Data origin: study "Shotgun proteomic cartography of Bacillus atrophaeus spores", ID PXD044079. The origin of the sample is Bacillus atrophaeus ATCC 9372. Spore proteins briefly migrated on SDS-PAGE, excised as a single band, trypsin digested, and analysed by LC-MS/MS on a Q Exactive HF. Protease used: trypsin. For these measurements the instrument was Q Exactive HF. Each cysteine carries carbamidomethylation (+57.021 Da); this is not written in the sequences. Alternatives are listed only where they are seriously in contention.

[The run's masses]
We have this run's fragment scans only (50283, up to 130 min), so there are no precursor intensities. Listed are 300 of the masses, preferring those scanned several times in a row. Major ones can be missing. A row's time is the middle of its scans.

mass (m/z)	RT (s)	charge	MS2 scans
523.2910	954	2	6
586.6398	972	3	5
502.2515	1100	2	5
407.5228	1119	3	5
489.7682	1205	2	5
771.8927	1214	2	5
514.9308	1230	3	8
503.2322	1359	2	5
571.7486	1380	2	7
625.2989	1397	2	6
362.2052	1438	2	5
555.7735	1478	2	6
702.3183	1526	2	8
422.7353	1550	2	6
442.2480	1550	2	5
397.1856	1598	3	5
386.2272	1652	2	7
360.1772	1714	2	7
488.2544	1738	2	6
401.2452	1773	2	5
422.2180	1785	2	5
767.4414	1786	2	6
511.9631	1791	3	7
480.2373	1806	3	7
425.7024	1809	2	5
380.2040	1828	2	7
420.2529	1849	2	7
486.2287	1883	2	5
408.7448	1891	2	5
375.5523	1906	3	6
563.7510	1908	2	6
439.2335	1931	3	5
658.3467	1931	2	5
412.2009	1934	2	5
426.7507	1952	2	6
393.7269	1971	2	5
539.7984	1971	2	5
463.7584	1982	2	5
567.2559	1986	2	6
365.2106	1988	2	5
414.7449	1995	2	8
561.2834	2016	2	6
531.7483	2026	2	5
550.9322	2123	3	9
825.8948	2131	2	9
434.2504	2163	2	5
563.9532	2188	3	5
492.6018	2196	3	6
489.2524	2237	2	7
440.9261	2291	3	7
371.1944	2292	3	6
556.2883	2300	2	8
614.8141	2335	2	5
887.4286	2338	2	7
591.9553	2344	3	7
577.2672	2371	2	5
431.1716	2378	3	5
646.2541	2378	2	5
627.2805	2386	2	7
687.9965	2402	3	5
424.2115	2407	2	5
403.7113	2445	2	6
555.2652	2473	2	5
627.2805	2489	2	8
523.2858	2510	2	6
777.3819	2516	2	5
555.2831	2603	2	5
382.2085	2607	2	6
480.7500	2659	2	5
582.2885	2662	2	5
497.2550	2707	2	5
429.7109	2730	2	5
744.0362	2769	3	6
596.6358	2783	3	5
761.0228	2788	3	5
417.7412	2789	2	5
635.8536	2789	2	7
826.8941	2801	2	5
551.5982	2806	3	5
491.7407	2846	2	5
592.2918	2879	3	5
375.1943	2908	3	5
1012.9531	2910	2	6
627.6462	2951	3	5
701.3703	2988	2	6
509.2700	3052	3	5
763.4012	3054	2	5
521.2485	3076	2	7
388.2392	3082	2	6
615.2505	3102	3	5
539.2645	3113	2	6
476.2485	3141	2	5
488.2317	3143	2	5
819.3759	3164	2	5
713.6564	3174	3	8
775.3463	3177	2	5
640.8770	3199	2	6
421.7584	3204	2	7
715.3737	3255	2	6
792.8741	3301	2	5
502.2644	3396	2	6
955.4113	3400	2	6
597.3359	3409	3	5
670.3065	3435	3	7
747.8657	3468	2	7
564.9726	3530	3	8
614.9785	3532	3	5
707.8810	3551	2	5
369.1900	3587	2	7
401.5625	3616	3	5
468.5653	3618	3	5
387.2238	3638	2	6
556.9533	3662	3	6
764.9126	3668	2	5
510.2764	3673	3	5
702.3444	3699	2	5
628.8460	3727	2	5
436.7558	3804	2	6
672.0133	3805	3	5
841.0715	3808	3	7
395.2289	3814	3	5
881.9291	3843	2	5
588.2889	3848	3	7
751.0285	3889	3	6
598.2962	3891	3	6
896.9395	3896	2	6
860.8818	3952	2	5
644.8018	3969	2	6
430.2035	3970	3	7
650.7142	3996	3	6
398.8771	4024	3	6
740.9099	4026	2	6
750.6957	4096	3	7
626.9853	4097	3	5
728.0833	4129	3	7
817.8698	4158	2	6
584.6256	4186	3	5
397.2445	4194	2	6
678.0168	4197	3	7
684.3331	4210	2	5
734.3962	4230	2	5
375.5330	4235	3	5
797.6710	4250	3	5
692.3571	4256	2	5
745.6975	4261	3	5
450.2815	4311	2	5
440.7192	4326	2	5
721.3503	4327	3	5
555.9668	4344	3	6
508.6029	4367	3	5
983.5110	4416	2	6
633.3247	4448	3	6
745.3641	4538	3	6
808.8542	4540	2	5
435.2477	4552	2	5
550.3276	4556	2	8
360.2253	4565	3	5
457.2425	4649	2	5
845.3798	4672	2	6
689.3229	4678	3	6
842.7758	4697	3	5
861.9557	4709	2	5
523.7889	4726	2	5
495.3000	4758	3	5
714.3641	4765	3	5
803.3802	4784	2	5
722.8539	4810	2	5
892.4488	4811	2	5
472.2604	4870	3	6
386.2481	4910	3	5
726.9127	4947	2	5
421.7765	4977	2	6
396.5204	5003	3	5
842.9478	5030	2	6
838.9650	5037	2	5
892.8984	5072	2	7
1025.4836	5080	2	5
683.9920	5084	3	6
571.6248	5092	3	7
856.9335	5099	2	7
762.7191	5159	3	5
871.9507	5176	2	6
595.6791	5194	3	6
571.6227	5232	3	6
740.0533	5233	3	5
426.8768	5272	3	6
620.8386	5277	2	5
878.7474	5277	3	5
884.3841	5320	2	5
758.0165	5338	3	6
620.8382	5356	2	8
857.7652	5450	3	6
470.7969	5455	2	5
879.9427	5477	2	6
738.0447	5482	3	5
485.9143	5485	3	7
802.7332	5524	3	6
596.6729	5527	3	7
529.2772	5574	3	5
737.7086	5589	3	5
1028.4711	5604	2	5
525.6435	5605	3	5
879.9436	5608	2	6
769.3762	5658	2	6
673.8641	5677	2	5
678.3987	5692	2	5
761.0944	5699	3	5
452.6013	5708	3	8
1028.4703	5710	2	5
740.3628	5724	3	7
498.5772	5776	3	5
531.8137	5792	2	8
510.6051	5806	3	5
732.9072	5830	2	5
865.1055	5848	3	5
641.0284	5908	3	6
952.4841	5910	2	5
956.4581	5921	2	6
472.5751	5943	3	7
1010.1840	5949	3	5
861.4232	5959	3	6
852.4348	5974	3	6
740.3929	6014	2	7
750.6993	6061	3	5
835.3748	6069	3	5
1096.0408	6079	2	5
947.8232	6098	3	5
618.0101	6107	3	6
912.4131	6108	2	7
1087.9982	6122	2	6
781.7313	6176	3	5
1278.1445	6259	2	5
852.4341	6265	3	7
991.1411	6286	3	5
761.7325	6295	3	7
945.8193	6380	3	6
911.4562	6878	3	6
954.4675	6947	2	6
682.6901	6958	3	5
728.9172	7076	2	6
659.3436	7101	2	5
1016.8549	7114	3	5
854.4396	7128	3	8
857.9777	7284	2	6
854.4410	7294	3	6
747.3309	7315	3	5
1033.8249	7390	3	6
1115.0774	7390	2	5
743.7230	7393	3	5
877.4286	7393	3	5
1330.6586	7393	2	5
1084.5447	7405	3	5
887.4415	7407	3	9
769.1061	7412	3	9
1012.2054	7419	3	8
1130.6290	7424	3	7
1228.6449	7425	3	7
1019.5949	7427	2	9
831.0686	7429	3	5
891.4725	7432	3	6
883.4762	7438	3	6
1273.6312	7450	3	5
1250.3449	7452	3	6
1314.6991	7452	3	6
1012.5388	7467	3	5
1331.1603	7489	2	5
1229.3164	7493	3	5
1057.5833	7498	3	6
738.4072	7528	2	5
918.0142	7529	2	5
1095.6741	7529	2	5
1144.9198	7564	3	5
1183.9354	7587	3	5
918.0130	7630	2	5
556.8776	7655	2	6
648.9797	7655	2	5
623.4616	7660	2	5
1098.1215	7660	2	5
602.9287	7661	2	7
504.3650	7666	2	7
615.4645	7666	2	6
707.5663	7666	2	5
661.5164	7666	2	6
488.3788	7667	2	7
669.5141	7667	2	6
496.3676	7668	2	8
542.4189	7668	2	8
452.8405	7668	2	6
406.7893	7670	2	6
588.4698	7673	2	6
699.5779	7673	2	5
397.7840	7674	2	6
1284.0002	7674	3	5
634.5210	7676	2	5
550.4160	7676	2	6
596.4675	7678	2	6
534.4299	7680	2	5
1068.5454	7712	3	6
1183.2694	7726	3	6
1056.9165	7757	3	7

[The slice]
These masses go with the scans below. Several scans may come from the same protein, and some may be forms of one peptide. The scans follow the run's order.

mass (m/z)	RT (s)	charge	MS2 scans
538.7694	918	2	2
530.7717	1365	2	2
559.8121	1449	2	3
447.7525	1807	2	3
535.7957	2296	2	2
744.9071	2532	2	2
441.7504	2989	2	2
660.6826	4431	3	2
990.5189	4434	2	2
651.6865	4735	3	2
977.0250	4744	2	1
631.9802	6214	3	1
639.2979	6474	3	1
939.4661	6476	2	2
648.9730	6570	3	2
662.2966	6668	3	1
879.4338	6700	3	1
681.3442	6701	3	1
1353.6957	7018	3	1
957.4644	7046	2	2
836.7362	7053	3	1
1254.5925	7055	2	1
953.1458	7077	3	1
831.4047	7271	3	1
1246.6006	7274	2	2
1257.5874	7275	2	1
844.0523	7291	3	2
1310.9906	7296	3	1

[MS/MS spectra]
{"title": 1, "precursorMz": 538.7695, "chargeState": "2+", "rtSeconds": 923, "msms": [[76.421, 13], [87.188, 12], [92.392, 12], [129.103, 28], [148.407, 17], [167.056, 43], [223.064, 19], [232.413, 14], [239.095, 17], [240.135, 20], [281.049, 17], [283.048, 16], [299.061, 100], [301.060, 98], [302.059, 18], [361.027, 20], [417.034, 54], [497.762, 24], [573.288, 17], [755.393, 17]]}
Peptide call: EKVM(ox)GFGHR, 60%; alternatively other, 40%
Protein: Citrate synthase (BATR1942_12355, A0ABM5LZZ4), if the peptide is right
Assignments: b2-H2O = 240.135, y5 = 573.288, y7-CH4SO = 755.393

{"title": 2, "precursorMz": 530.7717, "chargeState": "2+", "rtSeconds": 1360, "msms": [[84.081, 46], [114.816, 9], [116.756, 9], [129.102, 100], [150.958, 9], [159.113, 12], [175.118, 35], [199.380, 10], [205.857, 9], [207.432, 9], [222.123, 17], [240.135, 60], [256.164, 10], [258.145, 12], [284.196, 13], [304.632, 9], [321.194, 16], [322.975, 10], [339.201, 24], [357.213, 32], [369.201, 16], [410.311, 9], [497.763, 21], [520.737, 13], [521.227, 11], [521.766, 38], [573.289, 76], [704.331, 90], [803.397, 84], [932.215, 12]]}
Peptide call: EKVMGFGHR, 99%
Protein: Citrate synthase (BATR1942_12355, A0ABM5LZZ4)
Assignments: imm. K-NH3 = 84.081, y1 = 175.118, b2-H2O = 240.135, b2 = 258.145, b3-H2O = 339.201, b3 = 357.213, y3 = 369.201, parent-H2O++ = 521.766, y5 = 573.289, y6 = 704.331, y7 = 803.397

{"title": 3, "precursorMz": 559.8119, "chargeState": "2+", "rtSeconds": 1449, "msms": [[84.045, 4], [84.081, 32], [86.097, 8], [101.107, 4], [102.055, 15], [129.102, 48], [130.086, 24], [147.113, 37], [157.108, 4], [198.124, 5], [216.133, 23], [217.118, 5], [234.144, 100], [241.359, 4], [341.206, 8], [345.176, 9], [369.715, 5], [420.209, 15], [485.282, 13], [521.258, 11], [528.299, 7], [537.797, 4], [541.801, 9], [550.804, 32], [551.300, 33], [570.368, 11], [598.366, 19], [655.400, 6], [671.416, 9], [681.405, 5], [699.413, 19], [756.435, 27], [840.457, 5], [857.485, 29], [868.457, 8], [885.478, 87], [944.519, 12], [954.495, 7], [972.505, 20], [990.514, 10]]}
Peptide call: RLTNLTGESK, 99%
Protein: Citrate synthase (BATR1942_12355, A0ABM5LZZ4)
Assignments: imm. E-H2O = 84.045, imm. K-NH3 = 84.081, imm. L/I = 86.097, imm. K = 101.107, imm. E = 102.055, y1-H2O = 129.102, y1-NH3 = 130.086, y1 = 147.113, y2-H2O = 216.133, y2-NH3 = 217.118, y2 = 234.144, b6-H2O++ = 341.206, y3-H2O = 345.176, b7-H2O++ = 369.715, y4 = 420.209, b4 = 485.282, y5 = 521.258, parent-H2O++ = 550.804, parent-NH3++ = 551.300, a5 = 570.368, b5 = 598.366, a6 = 671.416, b6-H2O = 681.405, b6 = 699.413, b7 = 756.435, a8 = 857.485, b8-NH3 = 868.457, b8 = 885.478, a9 = 944.519, b9-H2O = 954.495, b9 = 972.505

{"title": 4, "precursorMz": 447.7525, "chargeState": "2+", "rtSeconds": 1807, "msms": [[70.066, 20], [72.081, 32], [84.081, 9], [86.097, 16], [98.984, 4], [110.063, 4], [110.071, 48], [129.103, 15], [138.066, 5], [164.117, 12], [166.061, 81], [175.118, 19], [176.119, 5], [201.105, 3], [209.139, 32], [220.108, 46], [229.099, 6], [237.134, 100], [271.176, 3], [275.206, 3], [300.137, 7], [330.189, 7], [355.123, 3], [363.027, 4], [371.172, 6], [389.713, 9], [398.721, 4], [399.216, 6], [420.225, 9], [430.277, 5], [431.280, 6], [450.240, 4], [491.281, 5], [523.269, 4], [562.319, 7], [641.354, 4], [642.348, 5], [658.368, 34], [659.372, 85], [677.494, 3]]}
Peptide call: VHPMAALR, 90%
Protein: Citrate synthase (BATR1942_12355, A0ABM5LZZ4)
Assignments: imm. P = 70.066, imm. V = 72.081, imm. L/I = 86.097, imm. H = 110.071, y1 = 175.118, y1 iso1 = 176.119, internal PM-CO = 201.105, a2 = 209.139, internal PM = 229.099, b2 = 237.134, y2-NH3 = 271.176, internal PMA = 300.137, internal PMAA = 371.172, y7-NH3++ = 389.713, y4 = 430.277, y6-NH3 = 641.354, y6 = 658.368

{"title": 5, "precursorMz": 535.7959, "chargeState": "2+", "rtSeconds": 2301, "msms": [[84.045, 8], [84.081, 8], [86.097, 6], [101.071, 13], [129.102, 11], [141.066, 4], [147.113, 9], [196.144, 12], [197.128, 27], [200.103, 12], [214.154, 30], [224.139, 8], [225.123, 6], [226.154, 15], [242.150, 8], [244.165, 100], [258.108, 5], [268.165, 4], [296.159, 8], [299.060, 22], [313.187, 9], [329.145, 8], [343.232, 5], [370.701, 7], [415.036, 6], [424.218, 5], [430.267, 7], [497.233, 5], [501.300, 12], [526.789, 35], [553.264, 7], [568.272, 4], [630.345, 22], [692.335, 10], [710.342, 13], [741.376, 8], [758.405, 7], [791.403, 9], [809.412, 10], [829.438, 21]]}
Peptide call: QLAQEASVPK, 99%
Protein: Citrate synthase (BATR1942_12355, A0ABM5LZZ4)
Assignments: imm. E-H2O = 84.045, imm. K-NH3 = 84.081, imm. L/I = 86.097, a1 = 101.071, y1-H2O = 129.102, y1 = 147.113, internal VP = 197.128, internal AQ = 200.103, a2 = 214.154, b2-H2O = 224.139, b2-NH3 = 225.123, y2-H2O = 226.154, b2 = 242.150, y2 = 244.165, internal QE = 258.108, b3-NH3 = 296.159, b3 = 313.187, internal AQE = 329.145, y3 = 343.232, y7-H2O++ = 370.701, b4-NH3 = 424.218, y4 = 430.267, y5 = 501.300, parent-H2O++ = 526.789, b5-NH3 = 553.264, y6 = 630.345, b7-H2O = 710.342, y7-NH3 = 741.376, y7 = 758.405, b8-H2O = 809.412, y8 = 829.438

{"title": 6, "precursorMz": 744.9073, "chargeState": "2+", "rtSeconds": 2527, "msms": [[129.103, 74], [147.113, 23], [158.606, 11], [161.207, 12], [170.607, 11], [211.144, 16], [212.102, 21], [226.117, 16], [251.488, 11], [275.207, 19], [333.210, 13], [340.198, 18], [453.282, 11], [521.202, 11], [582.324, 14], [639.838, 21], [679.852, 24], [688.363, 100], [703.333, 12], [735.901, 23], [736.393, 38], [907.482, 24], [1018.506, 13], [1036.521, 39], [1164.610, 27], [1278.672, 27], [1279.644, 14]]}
Peptide call: LPNKEELNEFKK, 99%
Protein: Citrate synthase (BATR1942_12355, A0ABM5LZZ4)
Assignments: y1-H2O = 129.103, y1 = 147.113, b2 = 211.144, internal PN = 212.102, y2 = 275.207, internal PNK = 340.198, b4 = 453.282, b5 = 582.324, y10++ = 639.838, y11-NH3++ = 679.852, y11++ = 688.363, parent-H2O++ = 735.901, parent-NH3++ = 736.393, y7 = 907.482, y8-H2O = 1018.506, y8 = 1036.521, y9 = 1164.610, y10 = 1278.672

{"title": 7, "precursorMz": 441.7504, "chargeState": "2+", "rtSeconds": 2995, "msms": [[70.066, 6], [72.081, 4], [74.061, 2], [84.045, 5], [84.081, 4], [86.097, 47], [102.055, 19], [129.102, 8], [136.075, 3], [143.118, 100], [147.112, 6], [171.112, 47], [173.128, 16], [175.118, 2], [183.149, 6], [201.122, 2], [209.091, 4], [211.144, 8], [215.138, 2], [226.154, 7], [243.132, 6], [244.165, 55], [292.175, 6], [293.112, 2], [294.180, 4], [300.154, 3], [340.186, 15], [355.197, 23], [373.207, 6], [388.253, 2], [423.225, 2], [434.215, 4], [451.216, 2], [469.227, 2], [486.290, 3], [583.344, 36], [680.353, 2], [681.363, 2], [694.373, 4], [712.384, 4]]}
Peptide call: GLEPIEPK, 99%
Protein: Citrate synthase (BATR1942_12355, A0ABM5LZZ4)
Assignments: imm. P = 70.066, imm. E-H2O = 84.045, imm. K-NH3 = 84.081, imm. L/I = 86.097, imm. E = 102.055, y1-H2O = 129.102, a2 = 143.118, y1 = 147.112, b2 = 171.112, internal PI-CO = 183.149, internal PI = 211.144, internal LE-CO = 215.138, y2-H2O = 226.154, internal LE = 243.132, y2 = 244.165, y5++ = 292.175, b3 = 300.154, internal LEP = 340.186, y3-H2O = 355.197, y3 = 373.207, internal EPIE = 469.227, y4 = 486.290, y5 = 583.344, y6-H2O = 694.373, y6 = 712.384

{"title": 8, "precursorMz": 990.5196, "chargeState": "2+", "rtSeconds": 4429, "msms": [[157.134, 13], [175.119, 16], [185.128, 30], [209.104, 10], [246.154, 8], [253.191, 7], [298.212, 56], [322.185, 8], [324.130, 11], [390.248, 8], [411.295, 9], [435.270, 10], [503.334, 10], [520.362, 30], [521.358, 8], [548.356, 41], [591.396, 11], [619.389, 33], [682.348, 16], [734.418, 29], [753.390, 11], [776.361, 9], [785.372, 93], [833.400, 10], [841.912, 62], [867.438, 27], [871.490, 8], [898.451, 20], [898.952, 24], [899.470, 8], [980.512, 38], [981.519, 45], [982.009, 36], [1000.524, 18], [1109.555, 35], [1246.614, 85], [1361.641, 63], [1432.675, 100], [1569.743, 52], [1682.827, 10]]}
Peptide call: ALILHADHELNASTFTAR, 99%
Protein: Citrate synthase (BATR1942_12355, A0ABM5LZZ4)
Assignments: a2 = 157.134, y1 = 175.119, b2 = 185.128, internal HA = 209.104, y2 = 246.154, b3 = 298.212, internal LHA = 322.185, internal HAD = 324.130, b4 = 411.295, internal ILHA = 435.270, a5 = 520.362, b5 = 548.356, a6 = 591.396, b6 = 619.389, y6 = 682.348, b7 = 734.418, y7 = 753.390, y14-H2O++ = 776.361, y14++ = 785.372, y15-NH3++ = 833.400, y15++ = 841.912, y8 = 867.438, b8 = 871.490, y16++ = 898.451, y16++ iso1 = 898.952, y9 = 980.512, parent-H2O++ = 981.519, parent-NH3++ = 982.009, b9 = 1000.524, y10 = 1109.555, y11 = 1246.614, y12 = 1361.641, y13 = 1432.675, y14 = 1569.743, y15 = 1682.827

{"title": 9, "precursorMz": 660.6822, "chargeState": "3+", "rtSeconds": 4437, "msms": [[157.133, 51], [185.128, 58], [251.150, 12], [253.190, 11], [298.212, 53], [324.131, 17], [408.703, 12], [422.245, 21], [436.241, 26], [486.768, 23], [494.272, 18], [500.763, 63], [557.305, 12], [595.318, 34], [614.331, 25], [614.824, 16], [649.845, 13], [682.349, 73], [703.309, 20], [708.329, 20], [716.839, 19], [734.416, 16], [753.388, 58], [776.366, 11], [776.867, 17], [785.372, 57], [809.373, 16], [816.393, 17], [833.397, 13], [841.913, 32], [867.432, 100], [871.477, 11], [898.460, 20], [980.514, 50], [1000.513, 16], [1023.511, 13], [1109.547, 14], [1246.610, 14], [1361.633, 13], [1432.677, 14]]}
Same neutral mass as scan 8, at another charge and at about the same time. Recurring here: scan 8's y9, y10, y11, y12, y13, y14++, y15++ and y16++.
Peptide call: ALILHADHELNASTFTAR, 99%
Protein: Citrate synthase (BATR1942_12355, A0ABM5LZZ4)
Assignments: a2 = 157.133, b2 = 185.128, internal LH = 251.150, b3 = 298.212, internal HAD = 324.131, b8++ = 436.241, y4 = 494.272, b9++ = 500.763, b10++ = 557.305, y5 = 595.318, b11++ = 614.331, b12++ = 649.845, y6 = 682.349, y13-NH3++ = 708.329, y13++ = 716.839, b7 = 734.416, y7 = 753.388, y14-H2O++ = 776.366, y14-NH3++ = 776.867, y14++ = 785.372, y15-NH3++ = 833.397, y15++ = 841.913, y8 = 867.432, b8 = 871.477, y16++ = 898.460, y9 = 980.514, b9 = 1000.513, y10 = 1109.547, y11 = 1246.610, y12 = 1361.633, y13 = 1432.677

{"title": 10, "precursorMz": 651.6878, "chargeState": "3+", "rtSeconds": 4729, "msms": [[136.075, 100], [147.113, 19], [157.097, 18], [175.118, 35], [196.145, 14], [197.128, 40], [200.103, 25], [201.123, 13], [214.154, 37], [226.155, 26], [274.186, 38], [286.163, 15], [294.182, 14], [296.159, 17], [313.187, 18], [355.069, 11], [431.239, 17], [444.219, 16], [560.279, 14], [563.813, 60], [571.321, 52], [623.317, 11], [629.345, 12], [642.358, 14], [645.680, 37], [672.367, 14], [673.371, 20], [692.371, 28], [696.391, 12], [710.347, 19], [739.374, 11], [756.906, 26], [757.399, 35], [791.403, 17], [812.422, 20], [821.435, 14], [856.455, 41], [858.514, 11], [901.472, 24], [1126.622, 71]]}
Compared with scan 5, the neutral mass is about 882.46 Da heavier. The peaks in common include scan 5's b3 and y1. Moved by the same mass: that scan's y2 to 1126.622 (y9 here).
Peptide call: QLAQEASVPKEVIEHFK, 99%
Protein: Citrate synthase (BATR1942_12355, A0ABM5LZZ4)
Assignments: y1 = 147.113, internal VP = 197.128, internal AQ = 200.103, a2 = 214.154, internal PK = 226.155, y2 = 294.182, b3-NH3 = 296.159, b3 = 313.187, y3 = 431.239, y4 = 560.279, y9++ = 563.813, b6-H2O = 623.317, parent-H2O+++ = 645.680, y5 = 673.371, internal PKEVIE = 696.391, b7-H2O = 710.347, y13++ = 756.906, y14-NH3++ = 812.422, b15-H2O++ = 821.435, y15++ = 856.455, y7 = 901.472, y9 = 1126.622

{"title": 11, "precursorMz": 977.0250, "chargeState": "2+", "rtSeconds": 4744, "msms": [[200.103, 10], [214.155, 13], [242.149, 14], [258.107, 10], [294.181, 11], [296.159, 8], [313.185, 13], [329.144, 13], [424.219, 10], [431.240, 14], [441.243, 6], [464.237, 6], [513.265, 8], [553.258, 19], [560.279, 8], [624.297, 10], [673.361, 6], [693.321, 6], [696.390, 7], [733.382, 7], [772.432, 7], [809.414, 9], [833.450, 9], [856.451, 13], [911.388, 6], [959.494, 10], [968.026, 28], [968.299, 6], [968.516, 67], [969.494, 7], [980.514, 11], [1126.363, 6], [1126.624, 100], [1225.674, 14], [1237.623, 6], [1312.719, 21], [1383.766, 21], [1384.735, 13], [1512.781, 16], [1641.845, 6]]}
Same neutral mass as scan 10, at another charge and at about the same time. Recurring here: that scan's b3, y2, y3, y4, y5, y9 and y15++.
Peptide call: QLAQEASVPKEVIEHFK, 99%
Protein: Citrate synthase (BATR1942_12355, A0ABM5LZZ4)
Assignments: internal AQ = 200.103, a2 = 214.155, b2 = 242.149, internal QE = 258.107, y2 = 294.181, b3-NH3 = 296.159, b3 = 313.185, internal AQE = 329.144, b4-NH3 = 424.219, y3 = 431.240, b4 = 441.243, b5-NH3 = 553.258, y4 = 560.279, b6-NH3 = 624.297, y5 = 673.361, internal PKEVIE = 696.390, y6 = 772.432, b8-H2O = 809.414, y15++ = 856.451, parent-H2O++ = 968.026, parent-NH3++ = 968.516, y9 = 1126.624, y10 = 1225.674, y11 = 1312.719, y12 = 1383.766, y13 = 1512.781, b15-H2O = 1641.845

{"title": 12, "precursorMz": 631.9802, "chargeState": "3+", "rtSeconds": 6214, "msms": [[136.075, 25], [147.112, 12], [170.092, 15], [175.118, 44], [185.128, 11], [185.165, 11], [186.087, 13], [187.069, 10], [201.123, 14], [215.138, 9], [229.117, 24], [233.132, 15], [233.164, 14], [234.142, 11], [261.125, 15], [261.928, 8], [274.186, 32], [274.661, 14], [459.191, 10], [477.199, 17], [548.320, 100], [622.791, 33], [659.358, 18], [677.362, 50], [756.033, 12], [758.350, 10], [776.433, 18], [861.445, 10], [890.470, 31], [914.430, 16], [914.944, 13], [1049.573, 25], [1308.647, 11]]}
Peptide call: M(ox)LSEIGEVENVEPYIR, 90%
Protein: Citrate synthase (BATR1942_12355, A0ABM5LZZ4)
Assignments: imm. Y = 136.075, y1 = 175.118, internal GE = 187.069, internal LS = 201.123, internal EV = 229.117, a2 = 233.132, b2 = 261.125, y4++ = 274.661, b4-H2O = 459.191, b4 = 477.199, y4 = 548.320, y5-H2O = 659.358, y5 = 677.362, b7-H2O = 758.350, y6 = 776.433, y7 = 890.470

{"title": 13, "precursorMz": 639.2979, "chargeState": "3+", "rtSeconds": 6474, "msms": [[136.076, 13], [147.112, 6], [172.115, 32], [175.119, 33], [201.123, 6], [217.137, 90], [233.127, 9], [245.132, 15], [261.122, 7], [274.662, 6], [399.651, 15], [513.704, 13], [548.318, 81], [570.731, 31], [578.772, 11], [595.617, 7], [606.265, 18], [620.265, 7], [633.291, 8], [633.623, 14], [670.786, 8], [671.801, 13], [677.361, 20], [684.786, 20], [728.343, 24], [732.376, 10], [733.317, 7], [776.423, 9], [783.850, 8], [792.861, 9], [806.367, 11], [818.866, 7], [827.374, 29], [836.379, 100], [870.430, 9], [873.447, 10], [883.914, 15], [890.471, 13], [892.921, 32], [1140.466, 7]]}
Against scan 12, the neutral mass is about 21.95 Da heavier. The peaks in common include scan 12's y1, y4, y4++, y5, y6 and y7.
Peptide call: MLSEIGEVENVEPYIR with a calcium ion in place of two protons (+37.947 Da); the site is not settled, 90%
Protein: Citrate synthase (BATR1942_12355, A0ABM5LZZ4)
Assignments: imm. Y = 136.076, y1 = 175.119, internal LS = 201.123, a2 = 217.137, internal PY-CO = 233.127, b2 = 245.132, internal PY = 261.122, y4++ = 274.662, y4 = 548.318, y15+++ = 595.617, parent-H2O+++ = 633.291, parent-NH3+++ = 633.623, y11++ = 671.801, y5 = 677.361, y12++ = 728.343, y6 = 776.423, y13-H2O++ = 783.850, y13++ = 792.861, y14-H2O++ = 827.374, y14++ = 836.379, y7-NH3 = 873.447, y15-H2O++ = 883.914, y7 = 890.471, y15++ = 892.921

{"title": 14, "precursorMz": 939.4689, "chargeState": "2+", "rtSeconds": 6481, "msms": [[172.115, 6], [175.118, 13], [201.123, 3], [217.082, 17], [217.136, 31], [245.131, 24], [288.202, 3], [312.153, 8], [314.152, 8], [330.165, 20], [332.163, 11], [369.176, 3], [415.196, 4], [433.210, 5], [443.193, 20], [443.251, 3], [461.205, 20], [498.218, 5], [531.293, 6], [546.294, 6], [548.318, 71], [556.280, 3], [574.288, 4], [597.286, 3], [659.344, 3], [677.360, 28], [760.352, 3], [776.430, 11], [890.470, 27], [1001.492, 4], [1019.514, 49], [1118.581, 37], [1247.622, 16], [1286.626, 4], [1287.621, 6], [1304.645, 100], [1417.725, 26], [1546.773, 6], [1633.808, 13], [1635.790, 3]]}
Relative to scan 12, this peptide measures about 16.00 Da lighter. Recurring here: that scan's y1, y4, y5, y6 and y7. Moved by the same mass: scan 12's b2 to 245.131, b4 to 461.205.
Peptide call: MLSEIGEVENVEPYIR, 99%
Protein: Citrate synthase (BATR1942_12355, A0ABM5LZZ4)
Assignments: y1 = 175.118, internal LS = 201.123, internal SE = 217.082, a2 = 217.136, b2 = 245.131, y2 = 288.202, internal LSE-H2O = 312.153, b3-H2O = 314.152, internal LSE = 330.165, b3 = 332.163, a4 = 433.210, b4-H2O = 443.193, internal LSEI = 443.251, b4 = 461.205, y4-NH3 = 531.293, a5 = 546.294, y4 = 548.318, b5-H2O = 556.280, b5 = 574.288, y5-H2O = 659.344, y5 = 677.360, b7 = 760.352, y6 = 776.430, y7 = 890.470, y8 = 1019.514, y9 = 1118.581, y10 = 1247.622, y11-H2O = 1286.626, y11-NH3 = 1287.621, y11 = 1304.645, y12 = 1417.725, y13 = 1546.773, y14 = 1633.808

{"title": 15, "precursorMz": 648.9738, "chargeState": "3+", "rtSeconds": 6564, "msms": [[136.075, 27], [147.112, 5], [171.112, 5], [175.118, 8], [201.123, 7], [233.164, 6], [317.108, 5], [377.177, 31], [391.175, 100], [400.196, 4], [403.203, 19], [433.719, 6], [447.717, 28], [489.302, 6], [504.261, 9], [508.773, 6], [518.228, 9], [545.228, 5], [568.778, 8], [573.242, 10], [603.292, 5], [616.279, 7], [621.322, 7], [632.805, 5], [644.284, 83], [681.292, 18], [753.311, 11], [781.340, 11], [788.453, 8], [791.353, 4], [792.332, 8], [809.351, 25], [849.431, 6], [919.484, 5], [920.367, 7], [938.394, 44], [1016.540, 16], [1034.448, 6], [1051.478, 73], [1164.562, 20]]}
Peptide call: M(ox)S(-h2o)GWLAHILEQYDNNR, 80%; alternatively MS(-h2o)GW(ox)LAHILEQYDNNR, 5%; alternatively other, 15%
The peaks do not settle the modification site.
Protein: Citrate synthase (BATR1942_12355, A0ABM5LZZ4)
Assignments (top candidate): imm. Y = 136.075, y1 = 175.118, b7++ = 391.175, y3 = 403.203, b8++ = 447.717, b9++ = 504.261, y4 = 518.228, b10++ = 568.778, b5 = 573.242, b11++ = 632.805, b6 = 644.284, y5 = 681.292, b7 = 781.340, y6 = 809.351, y7 = 938.394, y8-NH3 = 1034.448, y8 = 1051.478, y9 = 1164.562

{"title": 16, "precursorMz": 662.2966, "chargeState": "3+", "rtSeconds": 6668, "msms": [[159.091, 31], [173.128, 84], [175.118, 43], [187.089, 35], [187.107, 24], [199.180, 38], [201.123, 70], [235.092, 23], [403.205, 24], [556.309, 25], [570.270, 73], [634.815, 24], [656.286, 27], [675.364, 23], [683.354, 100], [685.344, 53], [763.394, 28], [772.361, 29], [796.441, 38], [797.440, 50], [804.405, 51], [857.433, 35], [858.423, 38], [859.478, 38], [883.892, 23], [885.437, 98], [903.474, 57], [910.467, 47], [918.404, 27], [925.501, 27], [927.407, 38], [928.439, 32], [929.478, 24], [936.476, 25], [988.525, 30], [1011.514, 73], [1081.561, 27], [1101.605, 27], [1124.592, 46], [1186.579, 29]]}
Peptide call: MSGWLAHILEQYDNNR with a potassium ion in place of a proton (+37.956 Da) (unlocalised), 40%; alternatively other, 60%
Protein: Citrate synthase (BATR1942_12355, A0ABM5LZZ4), if the peptide is right
Assignments: imm. W = 159.091, y1 = 175.118, y3 = 403.205, parent-H2O+++ = 656.286, y14++ = 883.892, y15-H2O++ = 918.404, y15++ = 927.407

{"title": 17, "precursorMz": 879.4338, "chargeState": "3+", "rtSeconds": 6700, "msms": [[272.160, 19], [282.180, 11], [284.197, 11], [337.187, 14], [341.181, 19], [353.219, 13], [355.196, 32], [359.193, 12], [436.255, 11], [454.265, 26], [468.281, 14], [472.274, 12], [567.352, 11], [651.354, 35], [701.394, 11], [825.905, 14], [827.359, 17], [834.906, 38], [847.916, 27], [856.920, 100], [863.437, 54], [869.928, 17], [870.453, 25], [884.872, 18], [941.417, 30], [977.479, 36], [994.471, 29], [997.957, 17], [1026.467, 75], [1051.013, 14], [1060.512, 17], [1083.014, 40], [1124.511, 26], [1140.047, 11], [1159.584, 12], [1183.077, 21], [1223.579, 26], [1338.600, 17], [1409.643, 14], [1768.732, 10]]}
Peptide call: TAVSLLGLLDDEADVM(ox)NPDANYRK, 99%
Protein: Citrate synthase (BATR1942_12355, A0ABM5LZZ4)
Assignments: b3 = 272.160, internal LLG = 284.197, b4-H2O = 341.181, b4 = 359.193, b5-H2O = 454.265, b5 = 472.274, b6-H2O = 567.352, y5 = 651.354, y14++ = 827.359, y7 = 863.437, y15++ = 884.872, y16++ = 941.417, y8 = 977.479, y18-CH4SO++ = 994.471, y17++ = 997.957, y18++ = 1026.467, y19-CH4SO++ = 1051.013, y9-CH4SO = 1060.512, y19++ = 1083.014, y9 = 1124.511, y10-CH4SO = 1159.584, y21++ = 1183.077, y10 = 1223.579, y11 = 1338.600, y12 = 1409.643, y15 = 1768.732

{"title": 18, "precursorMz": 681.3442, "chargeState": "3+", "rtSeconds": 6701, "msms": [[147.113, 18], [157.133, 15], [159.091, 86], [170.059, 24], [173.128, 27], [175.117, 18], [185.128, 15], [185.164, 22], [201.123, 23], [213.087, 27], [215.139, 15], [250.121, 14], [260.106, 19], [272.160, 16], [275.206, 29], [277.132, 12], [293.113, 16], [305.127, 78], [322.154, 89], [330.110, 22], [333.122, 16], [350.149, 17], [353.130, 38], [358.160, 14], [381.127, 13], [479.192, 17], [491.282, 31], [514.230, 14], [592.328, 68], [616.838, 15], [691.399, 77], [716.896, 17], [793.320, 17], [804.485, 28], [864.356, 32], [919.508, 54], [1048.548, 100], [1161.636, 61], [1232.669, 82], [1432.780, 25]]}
Peptide call: WYEMSIAIEDIVTSEKK, 99%
Protein: Citrate synthase (BATR1942_12355, A0ABM5LZZ4)
Assignments: y1 = 147.113, internal IA-CO = 157.133, imm. W = 159.091, internal SI-CO = 173.128, internal IA = 185.128, internal SI = 201.123, internal SIA = 272.160, y2 = 275.206, internal YE = 293.113, a2 = 322.154, b2 = 350.149, internal IED = 358.160, b3 = 479.192, y4 = 491.282, y5 = 592.328, y11++ = 616.838, y6 = 691.399, y13++ = 716.896, y7 = 804.485, y8 = 919.508, y9 = 1048.548, y10 = 1161.636, y11 = 1232.669, y13 = 1432.780

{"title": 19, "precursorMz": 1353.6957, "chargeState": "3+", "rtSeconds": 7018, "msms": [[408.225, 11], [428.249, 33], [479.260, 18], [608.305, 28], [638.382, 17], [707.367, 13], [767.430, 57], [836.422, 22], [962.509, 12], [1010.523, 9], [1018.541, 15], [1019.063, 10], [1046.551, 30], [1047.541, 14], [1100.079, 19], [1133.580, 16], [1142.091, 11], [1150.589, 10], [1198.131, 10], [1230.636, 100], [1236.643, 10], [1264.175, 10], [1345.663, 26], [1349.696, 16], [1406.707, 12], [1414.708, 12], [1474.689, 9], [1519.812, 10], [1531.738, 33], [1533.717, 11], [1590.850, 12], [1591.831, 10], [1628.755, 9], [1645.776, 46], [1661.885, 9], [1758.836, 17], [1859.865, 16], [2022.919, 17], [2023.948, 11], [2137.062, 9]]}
Peptide call: KGLEPIEPKEDLGIAANFLYTLNGEDPSPIEVEAFNK picked at isotope +1, 99%
Protein: Citrate synthase (BATR1942_12355, A0ABM5LZZ4)
Assignments: y3 = 408.225, b4 = 428.249, y4 = 479.260, y5 = 608.305, b6 = 638.382, y6 = 707.367, b7 = 767.430, y7 = 836.422, b19++ = 1018.541, y9 = 1046.551, b20++ = 1100.079, y10 = 1133.580, b21-NH3++ = 1142.091, b22-H2O++ = 1198.131, y11 = 1230.636, b11 = 1236.643, b23++ = 1264.175, y12 = 1345.663, b26++ = 1414.708, y13 = 1474.689, b14 = 1519.812, y14 = 1531.738, b15 = 1590.850, y15-NH3 = 1628.755, y15 = 1645.776, b16 = 1661.885, y16 = 1758.836

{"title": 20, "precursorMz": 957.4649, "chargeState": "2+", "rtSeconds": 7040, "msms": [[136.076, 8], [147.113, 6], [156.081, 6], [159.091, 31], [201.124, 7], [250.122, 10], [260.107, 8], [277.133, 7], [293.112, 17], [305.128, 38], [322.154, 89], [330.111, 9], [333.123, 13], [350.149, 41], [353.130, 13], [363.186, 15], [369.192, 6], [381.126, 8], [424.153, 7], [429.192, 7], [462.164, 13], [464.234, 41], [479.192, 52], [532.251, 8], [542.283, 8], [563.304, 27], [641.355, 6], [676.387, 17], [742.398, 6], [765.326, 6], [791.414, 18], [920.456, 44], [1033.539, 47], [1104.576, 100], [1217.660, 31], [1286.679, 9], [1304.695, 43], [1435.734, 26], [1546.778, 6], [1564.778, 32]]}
Relative to scan 18, this peptide measures about 128.10 Da lighter. Shared peaks include scan 18's b2, b3 and y1. Moved by the same mass: scan 18's y4 to 363.186 (y3 here), y5 to 464.234 (y4 here), y6 to 563.304 (y5 here), y7 to 676.387 (y6 here), y8 to 791.414 (y7 here).
Peptide call: WYEMSIAIEDIVTSEK, 99%
Protein: Citrate synthase (BATR1942_12355, A0ABM5LZZ4)
Assignments: imm. Y = 136.076, y1 = 147.113, imm. W = 159.091, internal SI = 201.124, internal YE = 293.112, a2 = 322.154, b2 = 350.149, y3 = 363.186, internal YEM = 424.153, y4 = 464.234, b3 = 479.192, y5 = 563.304, y6 = 676.387, y7 = 791.414, y8 = 920.456, y9 = 1033.539, y10 = 1104.576, y11 = 1217.660, y12-H2O = 1286.679, y12 = 1304.695, y13 = 1435.734, y14-H2O = 1546.778, y14 = 1564.778

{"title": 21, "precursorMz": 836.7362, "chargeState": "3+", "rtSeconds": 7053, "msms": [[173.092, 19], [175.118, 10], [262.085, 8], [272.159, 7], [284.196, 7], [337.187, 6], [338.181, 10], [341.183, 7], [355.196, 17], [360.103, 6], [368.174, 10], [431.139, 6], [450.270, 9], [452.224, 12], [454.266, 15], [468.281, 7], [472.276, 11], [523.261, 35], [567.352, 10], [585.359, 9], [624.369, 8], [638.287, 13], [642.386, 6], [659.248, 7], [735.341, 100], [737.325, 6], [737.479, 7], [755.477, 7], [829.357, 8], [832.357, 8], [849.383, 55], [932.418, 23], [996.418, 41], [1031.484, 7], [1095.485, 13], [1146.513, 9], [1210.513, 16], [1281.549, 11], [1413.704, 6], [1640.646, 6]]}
Relative to scan 17, the neutral mass is about 128.09 Da lighter. Recurring here: scan 17's b3 and b5. Moved by the same mass: that scan's y5 to 523.261 (y4 here), y7 to 735.341 (y6 here), y8 to 849.383 (y7 here), y9 to 996.418 (y8 here), y10 to 1095.485 (y9 here).
Peptide call: TAVSLLGLLDDEADVM(ox)NPDANYR, 99%
Protein: Citrate synthase (BATR1942_12355, A0ABM5LZZ4)
Assignments: b2 = 173.092, y1 = 175.118, internal M(ox)N = 262.085, b3 = 272.159, internal LLG = 284.196, y2 = 338.181, b4-H2O = 341.183, internal DDE = 360.103, y6++ = 368.174, internal DDEA = 431.139, y3 = 452.224, b5-H2O = 454.266, b5 = 472.276, y4 = 523.261, b6-H2O = 567.352, b6 = 585.359, b7-H2O = 624.369, y5 = 638.287, b7 = 642.386, y6 = 735.341, y7-NH3 = 832.357, y7 = 849.383, y8-CH4SO = 932.418, y8 = 996.418, y9-CH4SO = 1031.484, y9 = 1095.485, y10-CH4SO = 1146.513, y10 = 1210.513, y11 = 1281.549, b14 = 1413.704, y14 = 1640.646

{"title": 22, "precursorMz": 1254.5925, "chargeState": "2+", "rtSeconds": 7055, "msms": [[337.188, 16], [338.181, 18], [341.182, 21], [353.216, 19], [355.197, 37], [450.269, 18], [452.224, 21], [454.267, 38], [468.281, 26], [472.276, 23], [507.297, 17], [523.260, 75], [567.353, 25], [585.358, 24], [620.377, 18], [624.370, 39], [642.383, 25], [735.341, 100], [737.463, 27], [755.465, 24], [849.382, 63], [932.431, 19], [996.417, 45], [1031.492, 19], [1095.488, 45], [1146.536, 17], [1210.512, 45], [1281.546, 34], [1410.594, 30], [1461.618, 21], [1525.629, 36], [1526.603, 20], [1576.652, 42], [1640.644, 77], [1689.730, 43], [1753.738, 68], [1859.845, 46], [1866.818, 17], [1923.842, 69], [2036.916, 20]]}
The same neutral mass as scan 21, at another charge and at about the same time. Shared peaks include that scan's y4, y6, y7, y8, y9, y10, y11 and y14.
Peptide call: TAVSLLGLLDDEADVM(ox)NPDANYR, 90%
Protein: Citrate synthase (BATR1942_12355, A0ABM5LZZ4)
Assignments: y2 = 338.181, b4-H2O = 341.182, y3 = 452.224, b5-H2O = 454.267, b5 = 472.276, y4 = 523.260, b6-H2O = 567.353, b6 = 585.358, b7-H2O = 624.370, b7 = 642.383, y6 = 735.341, b8 = 755.465, y7 = 849.382, y8 = 996.417, y9-CH4SO = 1031.492, y9 = 1095.488, y10 = 1210.512, y11 = 1281.546, y12 = 1410.594, y13-CH4SO = 1461.618, y13 = 1525.629, y14-CH4SO = 1576.652, y14 = 1640.644, y15-CH4SO = 1689.730, y15 = 1753.738, y17-CH4SO = 1859.845, y16 = 1866.818, y17 = 1923.842, y18 = 2036.916

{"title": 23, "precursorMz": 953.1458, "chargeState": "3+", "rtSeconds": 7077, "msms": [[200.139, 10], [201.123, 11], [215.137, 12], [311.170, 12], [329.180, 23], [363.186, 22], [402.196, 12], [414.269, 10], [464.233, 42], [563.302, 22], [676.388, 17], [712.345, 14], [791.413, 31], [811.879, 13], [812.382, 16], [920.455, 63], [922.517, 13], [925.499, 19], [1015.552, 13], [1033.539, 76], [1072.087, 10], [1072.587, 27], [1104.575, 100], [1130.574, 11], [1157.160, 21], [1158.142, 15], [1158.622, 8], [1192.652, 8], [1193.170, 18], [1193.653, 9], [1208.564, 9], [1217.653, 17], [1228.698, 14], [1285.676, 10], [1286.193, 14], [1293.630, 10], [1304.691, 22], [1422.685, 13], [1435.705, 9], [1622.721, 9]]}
Compared with scan 20, the neutral mass is about 943.50 Da heavier. Recurring here: that scan's y5, y6, y7, y8, y9, y10, y11 and y12. Shifted by that mass: scan 20's b2 to 1293.630 (b11 here), b3 to 1422.685 (b12 here).
Peptide call: LTNLTGESKWYEMSIAIEDIVTSEK, 99%
Protein: Citrate synthase (BATR1942_12355, A0ABM5LZZ4)
Assignments: internal SI = 201.123, b2 = 215.137, b3-H2O = 311.170, b3 = 329.180, y3 = 363.186, internal GESK = 402.196, y4 = 464.233, y5 = 563.302, y6 = 676.388, b7-NH3 = 712.345, y7 = 791.413, b14-H2O++ = 811.879, b14-H2O++ iso1 = 812.382, y8 = 920.455, y9 = 1033.539, y10 = 1104.575, b10 = 1130.574, y11 = 1217.653, b11 = 1293.630, y12 = 1304.691, b12 = 1422.685

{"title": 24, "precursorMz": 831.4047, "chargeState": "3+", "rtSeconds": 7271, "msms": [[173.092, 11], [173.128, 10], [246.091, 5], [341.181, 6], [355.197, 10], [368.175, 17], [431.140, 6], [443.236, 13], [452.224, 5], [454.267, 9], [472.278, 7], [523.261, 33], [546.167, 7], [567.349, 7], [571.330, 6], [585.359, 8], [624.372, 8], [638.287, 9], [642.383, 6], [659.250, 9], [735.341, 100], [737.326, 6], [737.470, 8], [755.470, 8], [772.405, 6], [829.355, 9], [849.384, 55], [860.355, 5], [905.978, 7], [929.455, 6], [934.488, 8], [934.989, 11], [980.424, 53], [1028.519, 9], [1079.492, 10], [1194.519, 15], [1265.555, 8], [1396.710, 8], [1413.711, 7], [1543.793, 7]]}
Relative to scan 22, this peptide measures about 15.98 Da lighter. Recurring here: scan 22's b5, b6, b7, b8, y3, y4, y6 and y7. Shifted by that mass: that scan's y8 to 980.424, y9 to 1079.492, y10 to 1194.519, y11 to 1265.555.
Peptide call: TAVSLLGLLDDEADVMNPDANYR, 99%
Protein: Citrate synthase (BATR1942_12355, A0ABM5LZZ4)
Assignments: b2 = 173.092, internal MN = 246.091, b4-H2O = 341.181, y6++ = 368.175, internal DDEA = 431.140, y3 = 452.224, b5-H2O = 454.267, b5 = 472.278, y4 = 523.261, b6-H2O = 567.349, b6 = 585.359, b7-H2O = 624.372, y5 = 638.287, b7 = 642.383, y6 = 735.341, b8 = 755.470, y7 = 849.384, y8 = 980.424, y9 = 1079.492, y10 = 1194.519, y11 = 1265.555, b14 = 1413.711

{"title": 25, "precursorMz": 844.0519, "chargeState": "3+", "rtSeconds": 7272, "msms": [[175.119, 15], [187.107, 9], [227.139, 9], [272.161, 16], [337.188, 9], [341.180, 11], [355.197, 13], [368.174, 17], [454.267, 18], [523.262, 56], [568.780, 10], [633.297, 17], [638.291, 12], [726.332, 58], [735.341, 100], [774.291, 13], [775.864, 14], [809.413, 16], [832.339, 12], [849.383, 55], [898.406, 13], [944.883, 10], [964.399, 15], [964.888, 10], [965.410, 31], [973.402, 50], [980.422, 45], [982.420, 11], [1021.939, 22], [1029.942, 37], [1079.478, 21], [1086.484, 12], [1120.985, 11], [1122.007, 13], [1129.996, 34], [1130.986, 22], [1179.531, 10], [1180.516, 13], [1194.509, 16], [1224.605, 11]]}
Compared with scan 24, this peptide measures about 37.94 Da heavier. Recurring here: that scan's y4, y5, y6, y6++, y7, y8, y9 and y10.
Peptide call: TAVSLLGLLDDEADVMNPDANYR + a calcium ion in place of two protons (+37.947 Da) (site open), 90%
Protein: Citrate synthase (BATR1942_12355, A0ABM5LZZ4)
Assignments: y1 = 175.119, internal VS = 187.107, b3 = 272.161, b4-H2O = 341.180, y6++ = 368.174, b5-H2O = 454.267, y4 = 523.262, y5 = 638.291, y6 = 735.341, y13++ = 774.291, y7 = 849.383, y16++ = 944.883, y17-H2O++ = 964.399, y17-NH3++ = 964.888, y17++ = 973.402, y8 = 980.422, y18++ = 1029.942, y9 = 1079.478, y19++ = 1086.484, y20-H2O++ = 1120.985, y20++ = 1129.996, y21++ = 1179.531, y10 = 1194.509

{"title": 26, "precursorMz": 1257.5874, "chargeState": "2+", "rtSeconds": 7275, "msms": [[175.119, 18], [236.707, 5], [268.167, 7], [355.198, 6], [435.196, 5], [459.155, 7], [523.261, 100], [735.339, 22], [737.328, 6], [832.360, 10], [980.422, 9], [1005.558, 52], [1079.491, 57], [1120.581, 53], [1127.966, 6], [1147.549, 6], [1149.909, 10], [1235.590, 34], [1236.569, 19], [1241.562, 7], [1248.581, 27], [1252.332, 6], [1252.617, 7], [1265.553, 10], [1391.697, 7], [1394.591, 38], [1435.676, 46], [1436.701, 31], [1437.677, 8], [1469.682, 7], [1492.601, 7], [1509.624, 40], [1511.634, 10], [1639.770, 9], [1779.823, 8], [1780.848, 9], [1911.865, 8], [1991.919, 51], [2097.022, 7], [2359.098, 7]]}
Peptide call: TAVSLLGLLDDEADVMNPDANYR with a sodium ion in place of a proton (+21.982 Da) (unlocalised), 40%; alternatively other, 60%
Protein: Citrate synthase (BATR1942_12355, A0ABM5LZZ4), if the peptide is right
Assignments: y1 = 175.119, y3-NH3 = 435.196, y4 = 523.261, y6 = 735.339, y7-NH3 = 832.360, y8 = 980.422, b10 = 1005.558, y9 = 1079.491, b11 = 1120.581, parent-H2O++ = 1248.581, y11 = 1265.553, y12 = 1394.591, b14 = 1435.676, y13-NH3 = 1492.601, y13 = 1509.624, b17 = 1779.823, b19 = 1991.919

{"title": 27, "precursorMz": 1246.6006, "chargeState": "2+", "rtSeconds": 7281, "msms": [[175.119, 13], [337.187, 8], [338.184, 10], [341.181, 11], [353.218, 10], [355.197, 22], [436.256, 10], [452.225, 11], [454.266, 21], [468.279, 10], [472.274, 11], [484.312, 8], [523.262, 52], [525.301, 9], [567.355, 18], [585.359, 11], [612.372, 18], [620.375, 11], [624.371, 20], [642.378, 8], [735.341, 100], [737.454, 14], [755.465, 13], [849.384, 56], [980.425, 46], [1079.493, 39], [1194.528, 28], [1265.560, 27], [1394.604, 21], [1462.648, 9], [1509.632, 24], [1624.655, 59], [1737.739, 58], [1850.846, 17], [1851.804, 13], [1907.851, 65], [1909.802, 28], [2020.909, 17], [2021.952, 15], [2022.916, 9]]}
The same neutral mass as scan 24, at another charge and at about the same time. Shared peaks include that scan's y3, y4, y6, y7, y8, y9, y10 and y11.
Peptide call: TAVSLLGLLDDEADVMNPDANYR, 99%
Protein: Citrate synthase (BATR1942_12355, A0ABM5LZZ4)
Assignments: y1 = 175.119, y2 = 338.184, b4-H2O = 341.181, y3 = 452.225, b5-H2O = 454.266, b5 = 472.274, y4 = 523.262, b6-H2O = 567.355, b6 = 585.359, b7-H2O = 624.371, b7 = 642.378, y6 = 735.341, b8-H2O = 737.454, b8 = 755.465, y7 = 849.384, y8 = 980.425, y9 = 1079.493, y10 = 1194.528, y11 = 1265.560, y12 = 1394.604, y13 = 1509.632, y14 = 1624.655, y15 = 1737.739, y16 = 1850.846, y17 = 1907.851, y18 = 2020.909

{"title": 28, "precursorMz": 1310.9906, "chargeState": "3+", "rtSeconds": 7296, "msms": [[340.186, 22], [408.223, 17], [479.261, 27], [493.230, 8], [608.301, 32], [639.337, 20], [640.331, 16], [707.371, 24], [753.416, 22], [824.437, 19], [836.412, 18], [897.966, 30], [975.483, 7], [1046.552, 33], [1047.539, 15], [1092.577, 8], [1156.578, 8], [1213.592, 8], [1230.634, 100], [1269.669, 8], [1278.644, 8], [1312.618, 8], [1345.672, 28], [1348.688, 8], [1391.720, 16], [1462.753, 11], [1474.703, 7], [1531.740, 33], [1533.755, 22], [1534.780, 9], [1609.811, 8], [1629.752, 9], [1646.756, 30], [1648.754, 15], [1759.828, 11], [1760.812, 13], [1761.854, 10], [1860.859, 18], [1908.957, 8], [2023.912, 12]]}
Peptide call: GLEPIEPKEDLGIAANFLYTLN(deam)GEDPSPIEVEAFNK, 98%
Protein: Citrate synthase (BATR1942_12355, A0ABM5LZZ4)
Assignments: internal LEP = 340.186, y3 = 408.223, y4 = 479.261, internal YTLN(deam) = 493.230, y5 = 608.301, b6 = 639.337, internal PKEDLG = 640.331, y6 = 707.371, b16++ = 824.437, y7 = 836.412, b17++ = 897.966, y9 = 1046.552, y11-NH3 = 1213.592, y11 = 1230.634, b12 = 1278.644, y12 = 1345.672, b13 = 1391.720, b14 = 1462.753, y13 = 1474.703, y14 = 1531.740, y15-NH3 = 1629.752, y15 = 1646.756, y16 = 1759.828, y17 = 1860.859, y18 = 2023.912

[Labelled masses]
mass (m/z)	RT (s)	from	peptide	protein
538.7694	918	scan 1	EKVM(ox)GFGHR (uncertain)	Citrate synthase (A0ABM5LZZ4), if the peptide is right
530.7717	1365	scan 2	EKVMGFGHR	Citrate synthase (A0ABM5LZZ4)
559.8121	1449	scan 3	RLTNLTGESK	Citrate synthase (A0ABM5LZZ4)
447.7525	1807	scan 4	VHPMAALR	Citrate synthase (A0ABM5LZZ4)
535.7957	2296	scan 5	QLAQEASVPK	Citrate synthase (A0ABM5LZZ4)
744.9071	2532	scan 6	LPNKEELNEFKK	Citrate synthase (A0ABM5LZZ4)
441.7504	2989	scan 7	GLEPIEPK	Citrate synthase (A0ABM5LZZ4)
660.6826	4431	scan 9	ALILHADHELNASTFTAR	Citrate synthase (A0ABM5LZZ4)
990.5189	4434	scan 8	ALILHADHELNASTFTAR	Citrate synthase (A0ABM5LZZ4)
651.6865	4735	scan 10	QLAQEASVPKEVIEHFK	Citrate synthase (A0ABM5LZZ4)
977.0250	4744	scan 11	QLAQEASVPKEVIEHFK	Citrate synthase (A0ABM5LZZ4)
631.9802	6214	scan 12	M(ox)LSEIGEVENVEPYIR	Citrate synthase (A0ABM5LZZ4)
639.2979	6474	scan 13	MLSEIGEVENVEPYIR with a calcium ion in place of two protons (+37.947 Da) (unlocalised)	Citrate synthase (A0ABM5LZZ4)
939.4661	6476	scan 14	MLSEIGEVENVEPYIR	Citrate synthase (A0ABM5LZZ4)
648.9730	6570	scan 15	M(ox)S(-h2o)GWLAHILEQYDNNR (site uncertain)	Citrate synthase (A0ABM5LZZ4)
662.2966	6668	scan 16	MSGWLAHILEQYDNNR with a potassium ion in place of a proton (+37.956 Da) (unlocalised) (only a guess)	Citrate synthase (A0ABM5LZZ4), if the peptide is right
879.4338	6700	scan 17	TAVSLLGLLDDEADVM(ox)NPDANYRK	Citrate synthase (A0ABM5LZZ4)
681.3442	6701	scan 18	WYEMSIAIEDIVTSEKK	Citrate synthase (A0ABM5LZZ4)
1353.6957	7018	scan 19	KGLEPIEPKEDLGIAANFLYTLNGEDPSPIEVEAFNK picked at isotope +1	Citrate synthase (A0ABM5LZZ4)
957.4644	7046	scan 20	WYEMSIAIEDIVTSEK	Citrate synthase (A0ABM5LZZ4)
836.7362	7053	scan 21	TAVSLLGLLDDEADVM(ox)NPDANYR	Citrate synthase (A0ABM5LZZ4)
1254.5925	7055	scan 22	TAVSLLGLLDDEADVM(ox)NPDANYR	Citrate synthase (A0ABM5LZZ4)
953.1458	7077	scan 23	LTNLTGESKWYEMSIAIEDIVTSEK	Citrate synthase (A0ABM5LZZ4)
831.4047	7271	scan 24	TAVSLLGLLDDEADVMNPDANYR	Citrate synthase (A0ABM5LZZ4)
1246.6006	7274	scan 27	TAVSLLGLLDDEADVMNPDANYR	Citrate synthase (A0ABM5LZZ4)
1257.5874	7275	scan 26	TAVSLLGLLDDEADVMNPDANYR with a sodium ion in place of a proton (+21.982 Da); the site is not settled (only a guess)	Citrate synthase (A0ABM5LZZ4), if the peptide is right
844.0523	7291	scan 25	TAVSLLGLLDDEADVMNPDANYR with a calcium ion in place of two protons (+37.947 Da); the site is not settled	Citrate synthase (A0ABM5LZZ4)
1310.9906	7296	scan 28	GLEPIEPKEDLGIAANFLYTLN(deam)GEDPSPIEVEAFNK	Citrate synthase (A0ABM5LZZ4)

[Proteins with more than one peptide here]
- Scans 2, 3, 4, 5, 6, 7, 8, 9, 10, 11, 12, 13, 14, 15, 17, 18, 19, 20, 21, 22, 23, 24, 25, 27 and 28: 17 peptides of Citrate synthase (BATR1942_12355, A0ABM5LZZ4). These scans cover residues 53-81, 88-119, 139-193, 228-243, 250-258, 276-302 and 334-349 of its 372 residues. Scans 1, 16 and 26 may belong here too.